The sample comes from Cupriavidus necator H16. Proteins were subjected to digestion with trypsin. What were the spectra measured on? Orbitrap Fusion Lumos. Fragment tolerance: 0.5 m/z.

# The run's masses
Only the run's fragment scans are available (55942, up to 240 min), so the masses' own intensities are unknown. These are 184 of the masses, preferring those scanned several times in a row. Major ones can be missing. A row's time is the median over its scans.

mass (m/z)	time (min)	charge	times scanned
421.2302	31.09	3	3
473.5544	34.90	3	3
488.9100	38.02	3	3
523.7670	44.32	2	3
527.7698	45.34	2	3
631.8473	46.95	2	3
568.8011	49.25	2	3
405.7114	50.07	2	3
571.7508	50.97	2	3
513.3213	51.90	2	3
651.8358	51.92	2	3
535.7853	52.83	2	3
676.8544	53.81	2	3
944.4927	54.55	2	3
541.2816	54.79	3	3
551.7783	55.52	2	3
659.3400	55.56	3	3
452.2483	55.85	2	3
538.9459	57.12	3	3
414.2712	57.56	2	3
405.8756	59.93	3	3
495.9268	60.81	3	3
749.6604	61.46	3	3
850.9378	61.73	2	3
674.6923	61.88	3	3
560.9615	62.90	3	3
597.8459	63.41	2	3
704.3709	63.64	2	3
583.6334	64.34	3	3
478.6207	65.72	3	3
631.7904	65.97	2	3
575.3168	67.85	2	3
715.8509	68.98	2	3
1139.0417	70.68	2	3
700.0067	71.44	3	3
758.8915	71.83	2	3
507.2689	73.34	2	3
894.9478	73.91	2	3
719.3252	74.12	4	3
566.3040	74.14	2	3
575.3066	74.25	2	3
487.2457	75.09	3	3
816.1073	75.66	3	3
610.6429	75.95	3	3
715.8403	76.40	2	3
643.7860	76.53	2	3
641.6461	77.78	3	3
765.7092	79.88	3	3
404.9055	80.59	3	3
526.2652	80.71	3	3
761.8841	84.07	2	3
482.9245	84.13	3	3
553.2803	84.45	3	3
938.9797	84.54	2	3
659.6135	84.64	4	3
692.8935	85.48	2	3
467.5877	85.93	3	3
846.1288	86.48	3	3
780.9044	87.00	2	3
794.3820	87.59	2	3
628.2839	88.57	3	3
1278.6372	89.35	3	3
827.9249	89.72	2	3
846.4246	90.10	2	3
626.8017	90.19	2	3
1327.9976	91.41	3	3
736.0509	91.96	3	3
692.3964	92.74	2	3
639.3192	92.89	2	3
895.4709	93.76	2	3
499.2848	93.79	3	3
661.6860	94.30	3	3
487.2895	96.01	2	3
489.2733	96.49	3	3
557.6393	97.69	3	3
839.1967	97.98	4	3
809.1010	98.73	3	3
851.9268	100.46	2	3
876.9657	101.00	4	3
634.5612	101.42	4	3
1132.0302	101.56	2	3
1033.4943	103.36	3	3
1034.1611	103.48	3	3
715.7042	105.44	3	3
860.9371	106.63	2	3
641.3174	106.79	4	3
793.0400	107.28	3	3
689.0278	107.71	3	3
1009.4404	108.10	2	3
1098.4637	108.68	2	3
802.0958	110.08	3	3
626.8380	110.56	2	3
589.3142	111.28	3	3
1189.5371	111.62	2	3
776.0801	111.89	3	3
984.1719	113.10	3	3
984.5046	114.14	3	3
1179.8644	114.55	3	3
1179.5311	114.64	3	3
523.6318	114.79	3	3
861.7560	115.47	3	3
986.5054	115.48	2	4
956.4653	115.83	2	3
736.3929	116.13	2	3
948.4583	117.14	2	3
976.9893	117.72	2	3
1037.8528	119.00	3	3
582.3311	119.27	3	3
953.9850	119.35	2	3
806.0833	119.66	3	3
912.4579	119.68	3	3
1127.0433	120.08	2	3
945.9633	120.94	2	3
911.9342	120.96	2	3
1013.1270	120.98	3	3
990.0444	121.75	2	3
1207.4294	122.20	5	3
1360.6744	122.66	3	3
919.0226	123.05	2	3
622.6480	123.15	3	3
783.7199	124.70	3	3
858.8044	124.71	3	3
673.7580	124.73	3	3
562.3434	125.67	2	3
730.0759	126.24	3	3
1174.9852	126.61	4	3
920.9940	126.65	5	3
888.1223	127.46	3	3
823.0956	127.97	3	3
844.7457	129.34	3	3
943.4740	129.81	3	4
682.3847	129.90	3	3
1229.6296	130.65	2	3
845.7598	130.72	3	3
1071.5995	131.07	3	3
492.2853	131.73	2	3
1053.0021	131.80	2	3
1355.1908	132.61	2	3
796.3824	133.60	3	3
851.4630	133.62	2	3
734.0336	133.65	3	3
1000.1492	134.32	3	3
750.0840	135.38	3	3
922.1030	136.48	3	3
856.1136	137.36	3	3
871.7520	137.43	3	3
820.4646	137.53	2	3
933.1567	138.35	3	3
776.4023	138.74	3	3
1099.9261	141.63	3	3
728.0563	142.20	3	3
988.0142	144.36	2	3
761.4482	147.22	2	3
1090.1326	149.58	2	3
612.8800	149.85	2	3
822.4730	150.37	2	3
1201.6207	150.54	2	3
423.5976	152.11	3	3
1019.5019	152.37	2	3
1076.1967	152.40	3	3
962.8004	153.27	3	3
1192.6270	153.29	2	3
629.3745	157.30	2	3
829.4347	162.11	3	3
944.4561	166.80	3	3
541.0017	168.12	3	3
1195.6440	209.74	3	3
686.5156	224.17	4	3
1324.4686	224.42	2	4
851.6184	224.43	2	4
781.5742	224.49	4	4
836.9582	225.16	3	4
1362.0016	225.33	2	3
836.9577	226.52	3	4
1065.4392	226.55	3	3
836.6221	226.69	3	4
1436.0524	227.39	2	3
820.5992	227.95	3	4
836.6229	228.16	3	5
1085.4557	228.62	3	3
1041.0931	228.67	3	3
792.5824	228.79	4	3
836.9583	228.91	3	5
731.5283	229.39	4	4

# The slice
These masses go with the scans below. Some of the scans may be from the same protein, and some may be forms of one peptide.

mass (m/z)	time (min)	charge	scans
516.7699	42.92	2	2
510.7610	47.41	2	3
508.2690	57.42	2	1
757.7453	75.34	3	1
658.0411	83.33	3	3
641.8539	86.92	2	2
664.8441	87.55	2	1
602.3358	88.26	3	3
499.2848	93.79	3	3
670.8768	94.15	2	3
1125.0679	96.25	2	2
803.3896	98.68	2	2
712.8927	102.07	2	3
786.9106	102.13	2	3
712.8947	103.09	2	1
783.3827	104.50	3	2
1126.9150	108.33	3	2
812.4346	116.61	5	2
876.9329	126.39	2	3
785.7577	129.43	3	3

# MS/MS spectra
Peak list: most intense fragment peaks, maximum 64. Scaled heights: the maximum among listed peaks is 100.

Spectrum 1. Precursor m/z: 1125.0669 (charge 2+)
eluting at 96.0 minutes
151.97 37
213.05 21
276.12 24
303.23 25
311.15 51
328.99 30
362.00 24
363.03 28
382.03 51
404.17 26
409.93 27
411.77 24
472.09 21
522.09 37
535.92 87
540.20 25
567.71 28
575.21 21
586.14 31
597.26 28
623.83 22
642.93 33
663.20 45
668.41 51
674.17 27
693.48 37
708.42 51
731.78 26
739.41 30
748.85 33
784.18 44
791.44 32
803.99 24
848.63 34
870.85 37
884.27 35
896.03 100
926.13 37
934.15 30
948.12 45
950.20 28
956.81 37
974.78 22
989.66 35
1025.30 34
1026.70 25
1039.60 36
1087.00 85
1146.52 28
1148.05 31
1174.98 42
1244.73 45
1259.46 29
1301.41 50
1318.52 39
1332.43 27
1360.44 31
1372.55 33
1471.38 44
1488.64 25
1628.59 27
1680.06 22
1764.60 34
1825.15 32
Marked peaks:
276.12 y2
363.03 y3
575.21 y5
1259.46 y13
1360.44 y14
1488.64 y15
674.17 b8
Likeliest peptide: GSVTAGNSSQTSDGAGALILVSEK (90%)
Source protein: acetyl-CoA C-acyltransferase (E6A55_02335, A0AAE5ZC13)

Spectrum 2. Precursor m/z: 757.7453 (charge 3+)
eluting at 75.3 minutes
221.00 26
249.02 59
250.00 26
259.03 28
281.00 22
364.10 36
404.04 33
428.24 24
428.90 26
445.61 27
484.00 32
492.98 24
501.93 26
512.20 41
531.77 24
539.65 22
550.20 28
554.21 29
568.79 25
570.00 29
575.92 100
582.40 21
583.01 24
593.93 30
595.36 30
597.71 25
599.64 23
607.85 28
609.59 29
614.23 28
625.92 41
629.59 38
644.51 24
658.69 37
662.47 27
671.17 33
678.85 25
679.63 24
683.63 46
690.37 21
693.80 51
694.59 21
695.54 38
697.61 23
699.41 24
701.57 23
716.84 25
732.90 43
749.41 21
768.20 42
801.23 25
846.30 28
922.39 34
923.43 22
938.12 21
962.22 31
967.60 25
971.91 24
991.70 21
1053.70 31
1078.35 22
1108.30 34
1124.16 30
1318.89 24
Marked peaks: no assignments
Likeliest peptide: unassigned

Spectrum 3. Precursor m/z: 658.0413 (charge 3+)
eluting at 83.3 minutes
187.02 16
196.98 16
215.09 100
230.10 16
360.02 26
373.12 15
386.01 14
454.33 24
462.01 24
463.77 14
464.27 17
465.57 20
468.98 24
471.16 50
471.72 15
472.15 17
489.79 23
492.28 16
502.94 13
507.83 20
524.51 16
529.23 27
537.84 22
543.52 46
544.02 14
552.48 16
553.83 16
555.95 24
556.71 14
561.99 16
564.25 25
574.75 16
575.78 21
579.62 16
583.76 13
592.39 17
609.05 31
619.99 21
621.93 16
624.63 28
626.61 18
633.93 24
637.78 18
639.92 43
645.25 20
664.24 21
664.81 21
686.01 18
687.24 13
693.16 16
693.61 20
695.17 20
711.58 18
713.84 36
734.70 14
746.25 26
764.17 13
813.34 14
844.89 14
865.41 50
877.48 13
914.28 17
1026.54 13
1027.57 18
Marked peaks:
471.16 y4
813.34 y7
1027.57 y9
713.84 y13²⁺
865.41 y16²⁺
645.25 b6
746.25 b7
215.09 a2
Likeliest peptide: EITTTVTAQITKVDPAKR (90%)
Source protein: DUF5666 domain-containing protein (H16_A0496, Q0KEC5)

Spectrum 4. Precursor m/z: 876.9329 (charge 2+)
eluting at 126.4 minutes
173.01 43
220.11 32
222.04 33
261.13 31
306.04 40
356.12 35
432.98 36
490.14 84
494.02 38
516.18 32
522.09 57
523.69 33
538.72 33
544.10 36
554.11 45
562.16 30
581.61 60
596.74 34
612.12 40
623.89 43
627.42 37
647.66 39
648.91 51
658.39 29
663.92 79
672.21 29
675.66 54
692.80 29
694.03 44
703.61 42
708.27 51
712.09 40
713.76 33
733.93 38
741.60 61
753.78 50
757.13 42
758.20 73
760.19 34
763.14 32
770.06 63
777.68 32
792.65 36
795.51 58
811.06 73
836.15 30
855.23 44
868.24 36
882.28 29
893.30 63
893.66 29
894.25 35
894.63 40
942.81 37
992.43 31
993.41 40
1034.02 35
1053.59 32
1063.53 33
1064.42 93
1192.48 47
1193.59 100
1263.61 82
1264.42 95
Marked peaks:
544.10 y5
893.30 y8
992.43 y9
1063.53 y10
1192.48 y11
596.74 y11²⁺
1263.61 y12
306.04 b3
490.14 b5
672.21 b7-H2O
868.24 precursor-H2O²⁺
Likeliest peptide: TGM(ox)LAAEAVYDALQAGR (90%)
Source protein: Electron transfer flavoprotein-ubiquinone oxidoreductase (fixC, Q0KC07)

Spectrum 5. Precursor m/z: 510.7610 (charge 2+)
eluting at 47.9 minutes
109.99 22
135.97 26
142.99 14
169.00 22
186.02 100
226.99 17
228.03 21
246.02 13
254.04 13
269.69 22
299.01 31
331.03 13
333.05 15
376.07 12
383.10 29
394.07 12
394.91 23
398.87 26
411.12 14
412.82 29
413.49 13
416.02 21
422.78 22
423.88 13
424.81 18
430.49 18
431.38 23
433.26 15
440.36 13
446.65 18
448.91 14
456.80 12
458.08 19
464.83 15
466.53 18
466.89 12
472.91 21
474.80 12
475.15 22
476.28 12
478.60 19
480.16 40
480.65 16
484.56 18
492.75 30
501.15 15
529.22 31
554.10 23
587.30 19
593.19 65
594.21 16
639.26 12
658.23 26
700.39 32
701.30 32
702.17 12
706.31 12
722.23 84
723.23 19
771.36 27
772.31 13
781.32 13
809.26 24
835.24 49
Marked peaks:
333.05 y3
480.16 y4
593.19 y5
722.23 y6
835.24 y7
475.15 y8²⁺
186.02 b2
299.01 b3
169.00 b2-NH3
411.12 b4-NH3
594.21 y5 13C
723.23 y6 13C
Likeliest peptide: ANLELM(ox)ASR (99%)
Source protein: Glutathione S-transferase (H16_A1103, Q0KCM7)

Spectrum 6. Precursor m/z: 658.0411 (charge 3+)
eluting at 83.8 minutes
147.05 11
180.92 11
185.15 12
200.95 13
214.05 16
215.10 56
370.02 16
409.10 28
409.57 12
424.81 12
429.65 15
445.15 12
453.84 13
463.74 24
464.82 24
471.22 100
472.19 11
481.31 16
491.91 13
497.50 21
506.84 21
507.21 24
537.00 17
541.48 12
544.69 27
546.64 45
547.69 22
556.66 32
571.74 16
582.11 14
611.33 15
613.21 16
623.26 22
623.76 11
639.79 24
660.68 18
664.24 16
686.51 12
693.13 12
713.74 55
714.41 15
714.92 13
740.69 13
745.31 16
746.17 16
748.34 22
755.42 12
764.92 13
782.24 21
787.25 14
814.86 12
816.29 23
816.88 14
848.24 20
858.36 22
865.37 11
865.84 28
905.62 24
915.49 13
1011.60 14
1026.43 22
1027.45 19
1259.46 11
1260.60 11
The same precursor as scan 3. Recurring here: that scan's b7, y4, y13²⁺ and y16²⁺.
Marked peaks:
471.22 y4
664.24 y12²⁺
713.74 y13²⁺
764.92 y14²⁺
814.86 y15²⁺
865.84 y16²⁺
445.15 b4
746.17 b7
215.10 a2
472.19 y4 13C
Likeliest peptide: EITTTVTAQITKVDPAKR (65%) / none of these (35%)
Source protein: DUF5666 domain-containing protein (H16_A0496, Q0KEC5), if the peptide is right

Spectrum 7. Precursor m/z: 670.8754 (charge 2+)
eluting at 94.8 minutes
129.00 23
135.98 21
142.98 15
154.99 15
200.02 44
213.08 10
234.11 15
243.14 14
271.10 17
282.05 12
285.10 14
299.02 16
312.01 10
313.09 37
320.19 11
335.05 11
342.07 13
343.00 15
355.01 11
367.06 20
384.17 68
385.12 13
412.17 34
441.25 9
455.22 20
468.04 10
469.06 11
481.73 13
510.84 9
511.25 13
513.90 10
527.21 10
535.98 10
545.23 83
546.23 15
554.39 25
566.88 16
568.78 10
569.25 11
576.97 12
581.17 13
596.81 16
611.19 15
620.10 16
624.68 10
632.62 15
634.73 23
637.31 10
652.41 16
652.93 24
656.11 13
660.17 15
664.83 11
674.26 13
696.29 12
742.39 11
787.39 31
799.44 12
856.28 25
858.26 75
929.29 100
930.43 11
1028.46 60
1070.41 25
Marked peaks:
234.11 y2
545.23 y5
674.26 y6
787.39 y7
858.26 y8
929.29 y9
1028.46 y10
129.00 b2
200.02 b3
313.09 b4
412.17 b5
554.39 b7
527.21 y5-H2O
285.10 a4
384.17 a5
455.22 a6
546.23 y5 13C
930.43 y9 13C
Likeliest peptide: GAALVAALEPVDSK (99%)
Source protein: DUF5666 domain-containing protein (H16_A0496, Q0KEC5)

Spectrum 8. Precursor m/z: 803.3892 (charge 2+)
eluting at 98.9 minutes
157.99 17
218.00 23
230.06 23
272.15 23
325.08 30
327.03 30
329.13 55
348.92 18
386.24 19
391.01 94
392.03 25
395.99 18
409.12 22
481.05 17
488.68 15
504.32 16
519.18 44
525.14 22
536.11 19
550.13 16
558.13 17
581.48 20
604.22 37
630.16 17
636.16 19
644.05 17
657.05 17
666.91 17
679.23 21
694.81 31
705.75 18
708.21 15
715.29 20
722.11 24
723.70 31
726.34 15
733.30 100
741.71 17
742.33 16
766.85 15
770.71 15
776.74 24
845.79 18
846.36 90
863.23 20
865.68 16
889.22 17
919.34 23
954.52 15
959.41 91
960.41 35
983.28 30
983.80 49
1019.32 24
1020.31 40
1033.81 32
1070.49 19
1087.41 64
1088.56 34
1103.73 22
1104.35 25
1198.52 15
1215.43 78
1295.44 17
Marked peaks:
272.15 y2
329.13 y3
604.22 y5
733.30 y6
846.36 y7
959.41 y8
1087.41 y9
1215.43 y10
391.01 b3
519.18 b4
157.99 y1-NH3
715.29 y6-H2O
1070.49 y9-NH3
1198.52 y10-NH3
630.16 b5-NH3
742.33 b6-H2O
392.03 b3 13C
960.41 y8 13C
1088.56 y9 13C
Likeliest peptide: M(ox)DQQQLLEQFGPR (99%)
Source protein: Electron transfer flavoprotein-ubiquinone oxidoreductase (fixC, Q0KC07)

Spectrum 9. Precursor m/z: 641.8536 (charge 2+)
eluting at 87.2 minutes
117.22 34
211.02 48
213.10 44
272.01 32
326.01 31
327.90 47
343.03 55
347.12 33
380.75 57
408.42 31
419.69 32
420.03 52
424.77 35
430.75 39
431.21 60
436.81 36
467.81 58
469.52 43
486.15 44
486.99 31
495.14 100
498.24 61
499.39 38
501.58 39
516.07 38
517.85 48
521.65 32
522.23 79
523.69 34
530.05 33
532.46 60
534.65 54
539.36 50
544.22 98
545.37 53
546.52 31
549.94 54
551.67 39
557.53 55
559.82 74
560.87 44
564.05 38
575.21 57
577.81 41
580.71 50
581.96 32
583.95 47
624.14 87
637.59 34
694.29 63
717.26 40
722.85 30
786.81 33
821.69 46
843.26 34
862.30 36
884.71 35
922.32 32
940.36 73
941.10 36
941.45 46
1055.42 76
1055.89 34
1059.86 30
Marked peaks:
431.21 y4
544.22 y5
843.26 y8
940.36 y9
1055.42 y10
343.03 b3
624.14 b6
211.02 b2-NH3
326.01 b3-NH3
Likeliest peptide: VQDPAIDLNGIK (98%)
Source protein: DUF5666 domain-containing protein (H16_A0496, Q0KEC5)

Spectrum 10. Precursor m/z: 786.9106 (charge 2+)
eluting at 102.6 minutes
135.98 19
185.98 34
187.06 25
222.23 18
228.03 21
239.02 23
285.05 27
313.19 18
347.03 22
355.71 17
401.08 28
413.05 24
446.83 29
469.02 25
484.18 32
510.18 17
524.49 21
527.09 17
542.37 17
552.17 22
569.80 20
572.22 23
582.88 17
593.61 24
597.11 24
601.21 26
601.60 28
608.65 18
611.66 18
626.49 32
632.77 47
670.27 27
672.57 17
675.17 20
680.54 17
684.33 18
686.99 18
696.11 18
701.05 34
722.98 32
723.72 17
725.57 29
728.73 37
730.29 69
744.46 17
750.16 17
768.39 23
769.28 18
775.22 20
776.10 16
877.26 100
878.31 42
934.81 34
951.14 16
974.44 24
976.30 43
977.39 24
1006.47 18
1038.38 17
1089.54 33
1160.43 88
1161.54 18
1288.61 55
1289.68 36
Marked peaks:
730.29 y7
877.26 y8
976.30 y9
1089.54 y10
1160.43 y11
1288.61 y12
185.98 b2
285.05 b3
413.05 b4
484.18 b5
597.11 b6
228.03 y2-H2O
878.31 y8 13C
977.39 y9 13C
1161.54 y11 13C
1289.68 y12 13C
Likeliest peptide: NAVQALVFGENSPAR (99%)
Source protein: Aspartate/tyrosine/aromatic aminotransferase (tyrB2, Q0K2A2)

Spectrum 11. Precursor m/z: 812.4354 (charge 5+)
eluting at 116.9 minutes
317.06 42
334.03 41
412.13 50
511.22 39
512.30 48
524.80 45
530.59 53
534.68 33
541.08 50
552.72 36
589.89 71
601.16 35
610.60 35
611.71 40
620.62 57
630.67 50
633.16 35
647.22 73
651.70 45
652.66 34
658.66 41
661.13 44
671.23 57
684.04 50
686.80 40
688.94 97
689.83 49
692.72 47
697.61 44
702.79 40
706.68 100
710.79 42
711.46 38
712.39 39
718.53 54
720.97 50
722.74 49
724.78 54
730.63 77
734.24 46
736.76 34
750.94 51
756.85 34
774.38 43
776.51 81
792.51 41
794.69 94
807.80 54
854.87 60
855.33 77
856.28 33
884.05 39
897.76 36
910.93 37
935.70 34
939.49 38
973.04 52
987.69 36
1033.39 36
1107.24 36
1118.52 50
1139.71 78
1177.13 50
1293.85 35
Marked peaks: no assignments
Likeliest peptide: unassigned

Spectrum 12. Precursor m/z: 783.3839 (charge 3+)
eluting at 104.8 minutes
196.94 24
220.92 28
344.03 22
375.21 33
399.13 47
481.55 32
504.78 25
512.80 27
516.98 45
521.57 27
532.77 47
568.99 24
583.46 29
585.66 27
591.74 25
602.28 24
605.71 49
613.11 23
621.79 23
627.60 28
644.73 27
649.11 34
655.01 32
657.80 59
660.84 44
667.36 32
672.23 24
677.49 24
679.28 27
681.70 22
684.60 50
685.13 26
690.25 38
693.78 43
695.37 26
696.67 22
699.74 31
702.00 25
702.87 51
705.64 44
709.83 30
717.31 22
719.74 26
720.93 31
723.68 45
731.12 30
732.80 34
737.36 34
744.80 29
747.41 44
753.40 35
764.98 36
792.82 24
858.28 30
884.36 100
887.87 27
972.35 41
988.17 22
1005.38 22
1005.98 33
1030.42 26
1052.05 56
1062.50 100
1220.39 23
Marked peaks:
753.40 y7
1062.50 y10
1220.39 y12
684.60 y13²⁺
732.80 y14²⁺
399.13 b3
685.13 b6
884.36 b8
1052.05 b20²⁺
375.21 y3-H2O
Likeliest peptide: RLENDGAQPM(ox)GTPPDAFAAFVK (90%)
Source protein: Probable extra-cytoplasmic solute receptor (H16_B0053, Q0K565)

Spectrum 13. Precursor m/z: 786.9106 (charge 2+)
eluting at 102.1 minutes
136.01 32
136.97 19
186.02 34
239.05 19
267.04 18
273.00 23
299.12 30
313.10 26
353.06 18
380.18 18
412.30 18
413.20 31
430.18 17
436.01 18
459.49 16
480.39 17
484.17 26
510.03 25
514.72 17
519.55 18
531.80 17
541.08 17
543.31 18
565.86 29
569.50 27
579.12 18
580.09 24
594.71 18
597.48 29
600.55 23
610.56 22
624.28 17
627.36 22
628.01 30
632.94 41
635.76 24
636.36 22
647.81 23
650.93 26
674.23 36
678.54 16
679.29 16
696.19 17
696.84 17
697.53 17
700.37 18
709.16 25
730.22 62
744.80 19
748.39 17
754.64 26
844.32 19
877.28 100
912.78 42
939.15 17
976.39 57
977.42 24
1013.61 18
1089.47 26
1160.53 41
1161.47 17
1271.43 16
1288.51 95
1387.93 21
The same precursor as scan 10. Recurring here: that scan's b4, b5, y7, y8, y9, y10, y11 and y12.
Marked peaks:
430.18 y4
730.22 y7
877.28 y8
976.39 y9
1089.47 y10
1160.53 y11
1288.51 y12
186.02 b2
413.20 b4
484.17 b5
696.19 b7
267.04 b3-H2O
679.29 b7-NH3
977.42 y9 13C
1161.47 y11 13C
Likeliest peptide: NAVQALVFGENSPAR (99%)
Source protein: Aspartate/tyrosine/aromatic aminotransferase (tyrB2, Q0K2A2)

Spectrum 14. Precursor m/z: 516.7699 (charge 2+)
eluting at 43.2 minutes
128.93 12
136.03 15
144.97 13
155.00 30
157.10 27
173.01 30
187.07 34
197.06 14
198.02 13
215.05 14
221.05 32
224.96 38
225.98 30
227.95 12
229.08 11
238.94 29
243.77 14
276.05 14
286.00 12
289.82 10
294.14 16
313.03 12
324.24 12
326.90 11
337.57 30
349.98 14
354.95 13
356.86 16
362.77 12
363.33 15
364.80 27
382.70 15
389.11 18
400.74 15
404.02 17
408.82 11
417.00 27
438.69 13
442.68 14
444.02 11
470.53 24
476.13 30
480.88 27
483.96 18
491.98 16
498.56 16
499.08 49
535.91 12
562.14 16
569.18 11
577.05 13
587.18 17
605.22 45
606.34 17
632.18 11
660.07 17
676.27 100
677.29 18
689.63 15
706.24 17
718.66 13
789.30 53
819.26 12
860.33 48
Marked peaks:
389.11 y3
476.13 y4
605.22 y5
676.27 y6
789.30 y7
860.33 y8
173.01 b2
587.18 y5-H2O
155.00 b2-H2O
144.97 a2
606.34 y5 13C
677.29 y6 13C
Likeliest peptide: ATALAESVDR (99%)
Source protein: DUF5666 domain-containing protein (H16_A0496, Q0KEC5)

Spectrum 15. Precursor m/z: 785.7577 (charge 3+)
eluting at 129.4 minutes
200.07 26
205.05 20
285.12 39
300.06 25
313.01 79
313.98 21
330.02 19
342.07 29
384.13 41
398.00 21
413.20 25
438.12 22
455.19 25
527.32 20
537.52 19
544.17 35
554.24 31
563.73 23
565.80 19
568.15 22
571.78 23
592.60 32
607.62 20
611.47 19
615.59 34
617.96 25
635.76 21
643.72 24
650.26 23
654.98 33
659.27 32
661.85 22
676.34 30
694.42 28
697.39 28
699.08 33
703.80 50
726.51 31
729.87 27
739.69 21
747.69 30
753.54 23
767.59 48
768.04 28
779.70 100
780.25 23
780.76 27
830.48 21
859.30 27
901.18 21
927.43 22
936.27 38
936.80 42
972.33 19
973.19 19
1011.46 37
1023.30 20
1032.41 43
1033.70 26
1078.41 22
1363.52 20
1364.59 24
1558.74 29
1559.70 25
Marked peaks:
676.34 y6
1032.41 y10
1558.74 y15
780.25 y15²⁺
901.18 y17²⁺
936.80 y18²⁺
972.33 y19²⁺
1078.41 y21²⁺
200.07 b3
313.01 b4
661.85 b14²⁺
697.39 b15²⁺
747.69 b16²⁺
659.27 y6-NH3
927.43 y18-H2O²⁺
455.19 a6 or y13³⁺
554.24 b7 or b12²⁺
1559.70 y15 13C
Likeliest peptide: GAALVAALEPVDSKATALAESVDR with an M+1 precursor (90%)
Source protein: DUF5666 domain-containing protein (H16_A0496, Q0KEC5)

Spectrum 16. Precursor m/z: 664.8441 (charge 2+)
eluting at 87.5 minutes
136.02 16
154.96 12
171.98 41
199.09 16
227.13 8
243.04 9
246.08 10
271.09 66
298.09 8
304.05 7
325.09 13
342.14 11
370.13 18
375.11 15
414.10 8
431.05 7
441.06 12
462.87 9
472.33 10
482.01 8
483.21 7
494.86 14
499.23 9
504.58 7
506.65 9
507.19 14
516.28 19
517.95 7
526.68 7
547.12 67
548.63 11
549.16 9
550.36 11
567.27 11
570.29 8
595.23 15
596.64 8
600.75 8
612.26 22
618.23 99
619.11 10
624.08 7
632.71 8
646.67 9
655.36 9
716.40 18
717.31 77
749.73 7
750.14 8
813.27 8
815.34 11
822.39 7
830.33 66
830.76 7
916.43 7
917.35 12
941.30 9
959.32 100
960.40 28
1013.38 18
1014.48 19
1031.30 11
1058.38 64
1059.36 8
Marked peaks:
246.08 y2
375.11 y3
547.12 y5
618.23 y6
717.31 y7
830.33 y8
959.32 y9
1058.38 y10
171.98 b2
271.09 b3
370.13 b4
499.23 b5
612.26 b6
570.29 y11-H2O²⁺
154.96 b2-NH3
595.23 b6-NH3
822.39 b9-NH3
243.04 a3
342.14 a4
619.11 y6 13C
960.40 y9 13C
1059.36 y10 13C
Likeliest peptide: GNVVELVAGDEAR (99%)
Source protein: DUF5666 domain-containing protein (H16_A0496, Q0KEC5)

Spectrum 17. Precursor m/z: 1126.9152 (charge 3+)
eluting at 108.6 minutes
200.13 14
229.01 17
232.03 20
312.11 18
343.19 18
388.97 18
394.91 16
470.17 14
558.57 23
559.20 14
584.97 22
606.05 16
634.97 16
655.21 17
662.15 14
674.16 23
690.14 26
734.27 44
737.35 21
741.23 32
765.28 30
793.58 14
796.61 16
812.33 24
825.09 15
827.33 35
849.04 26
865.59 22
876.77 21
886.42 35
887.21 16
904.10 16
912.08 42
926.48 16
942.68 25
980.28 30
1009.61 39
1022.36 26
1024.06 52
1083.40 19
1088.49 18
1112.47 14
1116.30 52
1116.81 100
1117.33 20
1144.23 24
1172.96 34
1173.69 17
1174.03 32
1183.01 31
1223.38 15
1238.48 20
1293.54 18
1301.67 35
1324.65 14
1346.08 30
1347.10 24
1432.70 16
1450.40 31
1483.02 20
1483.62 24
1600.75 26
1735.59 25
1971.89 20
Marked peaks:
827.33 y17²⁺
876.77 y18²⁺
584.97 y18³⁺
926.48 y19²⁺
1024.06 y21²⁺
1088.49 y22²⁺
1116.81 y23²⁺
1172.96 y24²⁺
1301.67 y26²⁺
1483.62 y29²⁺
690.14 b6
1112.47 b20²⁺
200.13 y2-H2O
Likeliest peptide: TIAQEM(ox)SQELGQPVVVENRPGAGGNIAADLVAK (90%)
Source protein: Probable extra-cytoplasmic solute receptor (H16_B0053, Q0K565)

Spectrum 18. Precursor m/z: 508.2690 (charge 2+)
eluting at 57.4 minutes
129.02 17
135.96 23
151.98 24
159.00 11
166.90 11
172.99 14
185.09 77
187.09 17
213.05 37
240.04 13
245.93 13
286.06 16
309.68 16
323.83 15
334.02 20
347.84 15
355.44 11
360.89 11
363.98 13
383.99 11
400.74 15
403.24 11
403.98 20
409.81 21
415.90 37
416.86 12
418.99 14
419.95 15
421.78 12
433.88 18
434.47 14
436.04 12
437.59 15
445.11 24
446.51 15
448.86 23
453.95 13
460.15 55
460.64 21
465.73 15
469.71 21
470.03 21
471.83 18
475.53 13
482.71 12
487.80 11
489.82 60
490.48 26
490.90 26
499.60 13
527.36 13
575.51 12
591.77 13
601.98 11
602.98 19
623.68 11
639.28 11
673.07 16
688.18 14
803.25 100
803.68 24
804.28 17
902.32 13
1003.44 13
Marked peaks:
460.15 y4
688.18 y6
803.25 y7
902.32 y8
213.05 b2
129.02 y1-H2O
185.09 a2
Likeliest peptide: IVDIDPESK (98%)
Source protein: DUF5666 domain-containing protein (H16_A0496, Q0KEC5)

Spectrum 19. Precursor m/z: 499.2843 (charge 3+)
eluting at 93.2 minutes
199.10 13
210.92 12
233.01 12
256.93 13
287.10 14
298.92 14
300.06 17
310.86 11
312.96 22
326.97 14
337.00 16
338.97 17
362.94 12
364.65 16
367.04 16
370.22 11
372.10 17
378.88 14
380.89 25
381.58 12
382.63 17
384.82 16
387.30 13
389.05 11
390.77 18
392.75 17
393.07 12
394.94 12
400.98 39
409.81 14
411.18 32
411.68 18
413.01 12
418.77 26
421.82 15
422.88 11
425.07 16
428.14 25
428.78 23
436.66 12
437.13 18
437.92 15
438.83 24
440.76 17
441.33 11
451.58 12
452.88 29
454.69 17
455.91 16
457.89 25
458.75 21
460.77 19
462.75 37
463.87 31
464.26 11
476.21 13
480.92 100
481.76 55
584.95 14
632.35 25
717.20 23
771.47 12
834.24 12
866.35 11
Marked peaks: no assignments
Likeliest peptide: no peptide assigned

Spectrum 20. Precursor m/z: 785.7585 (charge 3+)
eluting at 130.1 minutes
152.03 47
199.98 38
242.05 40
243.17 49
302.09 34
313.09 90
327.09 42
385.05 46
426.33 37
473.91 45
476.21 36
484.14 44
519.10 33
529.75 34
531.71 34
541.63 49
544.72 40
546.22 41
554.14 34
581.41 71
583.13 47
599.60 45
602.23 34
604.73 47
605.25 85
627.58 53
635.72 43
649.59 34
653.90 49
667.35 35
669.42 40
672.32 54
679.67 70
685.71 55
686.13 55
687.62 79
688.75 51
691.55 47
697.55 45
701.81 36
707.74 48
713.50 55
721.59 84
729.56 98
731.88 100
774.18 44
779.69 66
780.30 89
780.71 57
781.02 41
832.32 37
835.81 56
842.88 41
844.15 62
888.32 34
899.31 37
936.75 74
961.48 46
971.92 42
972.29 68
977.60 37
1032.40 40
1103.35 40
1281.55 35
Marked peaks:
476.21 y4
605.25 y5
961.48 y9
1032.40 y10
780.30 y15²⁺
936.75 y18²⁺
972.29 y19²⁺
199.98 b3
313.09 b4
667.35 b8
697.55 b15²⁺
554.14 b7 or b12²⁺
Likeliest peptide: GAALVAALEPVDSKATALAESVDR with an M+1 precursor (90%)
Source protein: DUF5666 domain-containing protein (H16_A0496, Q0KEC5)

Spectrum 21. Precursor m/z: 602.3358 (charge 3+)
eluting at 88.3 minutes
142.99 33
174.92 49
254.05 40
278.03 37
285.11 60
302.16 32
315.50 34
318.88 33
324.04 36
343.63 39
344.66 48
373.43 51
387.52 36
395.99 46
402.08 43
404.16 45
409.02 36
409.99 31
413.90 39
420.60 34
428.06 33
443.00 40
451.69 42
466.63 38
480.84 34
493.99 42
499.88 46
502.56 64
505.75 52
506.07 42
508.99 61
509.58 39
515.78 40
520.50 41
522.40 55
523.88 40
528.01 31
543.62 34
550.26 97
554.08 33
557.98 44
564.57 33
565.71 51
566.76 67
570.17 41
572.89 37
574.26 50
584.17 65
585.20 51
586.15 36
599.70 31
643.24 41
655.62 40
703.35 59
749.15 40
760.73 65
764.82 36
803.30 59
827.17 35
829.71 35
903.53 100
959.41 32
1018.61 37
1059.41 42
Marked peaks:
404.16 y4
574.26 y6
703.35 y7
1059.41 y11
285.11 b2
142.99 b2²⁺
550.26 b5
803.30 b8
451.69 b9²⁺
Likeliest peptide: QRPPAPVGVAEEAVISGK (95%)
Source protein: DUF5666 domain-containing protein (H16_A0496, Q0KEC5)

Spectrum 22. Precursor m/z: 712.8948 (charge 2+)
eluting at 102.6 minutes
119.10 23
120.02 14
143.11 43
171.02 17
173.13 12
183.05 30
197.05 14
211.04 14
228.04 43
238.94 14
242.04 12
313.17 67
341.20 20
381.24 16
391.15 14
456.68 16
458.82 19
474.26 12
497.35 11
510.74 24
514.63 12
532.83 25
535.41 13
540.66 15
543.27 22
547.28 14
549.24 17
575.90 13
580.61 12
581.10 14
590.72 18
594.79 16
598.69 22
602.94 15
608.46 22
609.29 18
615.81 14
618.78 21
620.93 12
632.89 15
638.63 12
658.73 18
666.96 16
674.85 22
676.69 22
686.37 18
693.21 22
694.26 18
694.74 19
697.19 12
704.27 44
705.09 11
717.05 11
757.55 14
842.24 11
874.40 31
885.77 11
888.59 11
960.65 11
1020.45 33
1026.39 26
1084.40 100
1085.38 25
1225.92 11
Marked peaks:
391.15 y3
704.27 y6
874.40 y8
1084.40 y10
171.02 b2
228.04 b3
341.20 b4
608.46 b7
143.11 a2
313.17 a4
705.09 y6 13C
1085.38 y10 13C
Likeliest peptide: VAGIPIGLPTDM(ox)PK (99%)
Source protein: hydrogenase (acceptor) (hoxB, Q79IP7)

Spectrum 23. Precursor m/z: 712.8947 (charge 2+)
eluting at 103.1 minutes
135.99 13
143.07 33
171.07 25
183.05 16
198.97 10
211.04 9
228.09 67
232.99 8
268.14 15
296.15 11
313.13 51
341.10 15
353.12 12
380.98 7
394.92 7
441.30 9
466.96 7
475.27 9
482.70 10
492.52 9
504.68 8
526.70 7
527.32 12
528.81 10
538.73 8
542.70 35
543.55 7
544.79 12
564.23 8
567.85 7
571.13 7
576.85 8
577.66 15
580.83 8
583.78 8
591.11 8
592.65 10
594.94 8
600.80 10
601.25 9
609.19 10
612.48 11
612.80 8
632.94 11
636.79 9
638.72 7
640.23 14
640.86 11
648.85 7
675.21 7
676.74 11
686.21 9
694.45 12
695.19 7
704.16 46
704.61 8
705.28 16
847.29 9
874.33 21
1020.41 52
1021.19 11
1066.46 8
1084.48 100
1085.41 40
The same precursor as scan 22. Recurring here: that scan's b2, b3, b4, y8 and y10.
Marked peaks:
874.33 y8
1084.48 y10
542.70 y10²⁺
171.07 b2
228.09 b3
341.10 b4
686.21 y6-H2O
1066.46 y10-H2O
143.07 a2
313.13 a4
1085.41 y10 13C
Likeliest peptide: VAGIPIGLPTDM(ox)PK (90%)
Source protein: hydrogenase (acceptor) (hoxB, Q79IP7)

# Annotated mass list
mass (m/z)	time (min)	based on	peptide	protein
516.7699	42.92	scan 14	ATALAESVDR	DUF5666 domain-containing protein (Q0KEC5)
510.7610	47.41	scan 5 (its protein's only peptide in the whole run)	ANLELM(ox)ASR	Glutathione S-transferase (Q0KCM7) (rests on one peptide)
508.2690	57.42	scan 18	IVDIDPESK	DUF5666 domain-containing protein (Q0KEC5)
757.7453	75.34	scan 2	unknown	-
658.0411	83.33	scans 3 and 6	EITTTVTAQITKVDPAKR	DUF5666 domain-containing protein (Q0KEC5)
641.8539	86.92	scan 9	VQDPAIDLNGIK	DUF5666 domain-containing protein (Q0KEC5)
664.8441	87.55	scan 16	GNVVELVAGDEAR	DUF5666 domain-containing protein (Q0KEC5)
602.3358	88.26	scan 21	QRPPAPVGVAEEAVISGK	DUF5666 domain-containing protein (Q0KEC5)
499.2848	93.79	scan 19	unknown	-
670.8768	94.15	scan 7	GAALVAALEPVDSK	DUF5666 domain-containing protein (Q0KEC5)
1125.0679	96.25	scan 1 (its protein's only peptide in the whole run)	GSVTAGNSSQTSDGAGALILVSEK	acetyl-CoA C-acyltransferase (A0AAE5ZC13) (rests on one peptide)
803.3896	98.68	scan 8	M(ox)DQQQLLEQFGPR	fixC
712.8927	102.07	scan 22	VAGIPIGLPTDM(ox)PK	hoxB
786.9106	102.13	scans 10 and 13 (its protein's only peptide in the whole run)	NAVQALVFGENSPAR	tyrB2 (rests on one peptide)
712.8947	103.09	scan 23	VAGIPIGLPTDM(ox)PK	hoxB
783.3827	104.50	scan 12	RLENDGAQPM(ox)GTPPDAFAAFVK	Probable extra-cytoplasmic solute receptor (Q0K565)
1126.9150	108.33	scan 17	TIAQEM(ox)SQELGQPVVVENRPGAGGNIAADLVAK	Probable extra-cytoplasmic solute receptor (Q0K565)
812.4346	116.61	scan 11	unknown	-
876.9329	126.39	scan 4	TGM(ox)LAAEAVYDALQAGR	fixC
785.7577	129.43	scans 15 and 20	GAALVAALEPVDSKATALAESVDR with an M+1 precursor	DUF5666 domain-containing protein (Q0KEC5)

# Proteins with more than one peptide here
- Scans 3, 7, 9, 14, 15, 16, 18, 20 and 21: 8 peptides of DUF5666 domain-containing protein (H16_A0496, Q0KEC5). These scans cover residues 26-52, 61-73, 89-112, 127-144 and 160-171 of its 197 residues. Scan 6 may belong here too.
- Scans 4 and 8: 2 peptides of Electron transfer flavoprotein-ubiquinone oxidoreductase (fixC, Q0KC07). These scans cover residues 1-13 and 354-370 of its 562 residues.
- Scans 12 and 17: 2 peptides of Probable extra-cytoplasmic solute receptor (H16_B0053, Q0K565). These scans cover residues 74-106 and 307-328 of its 346 residues.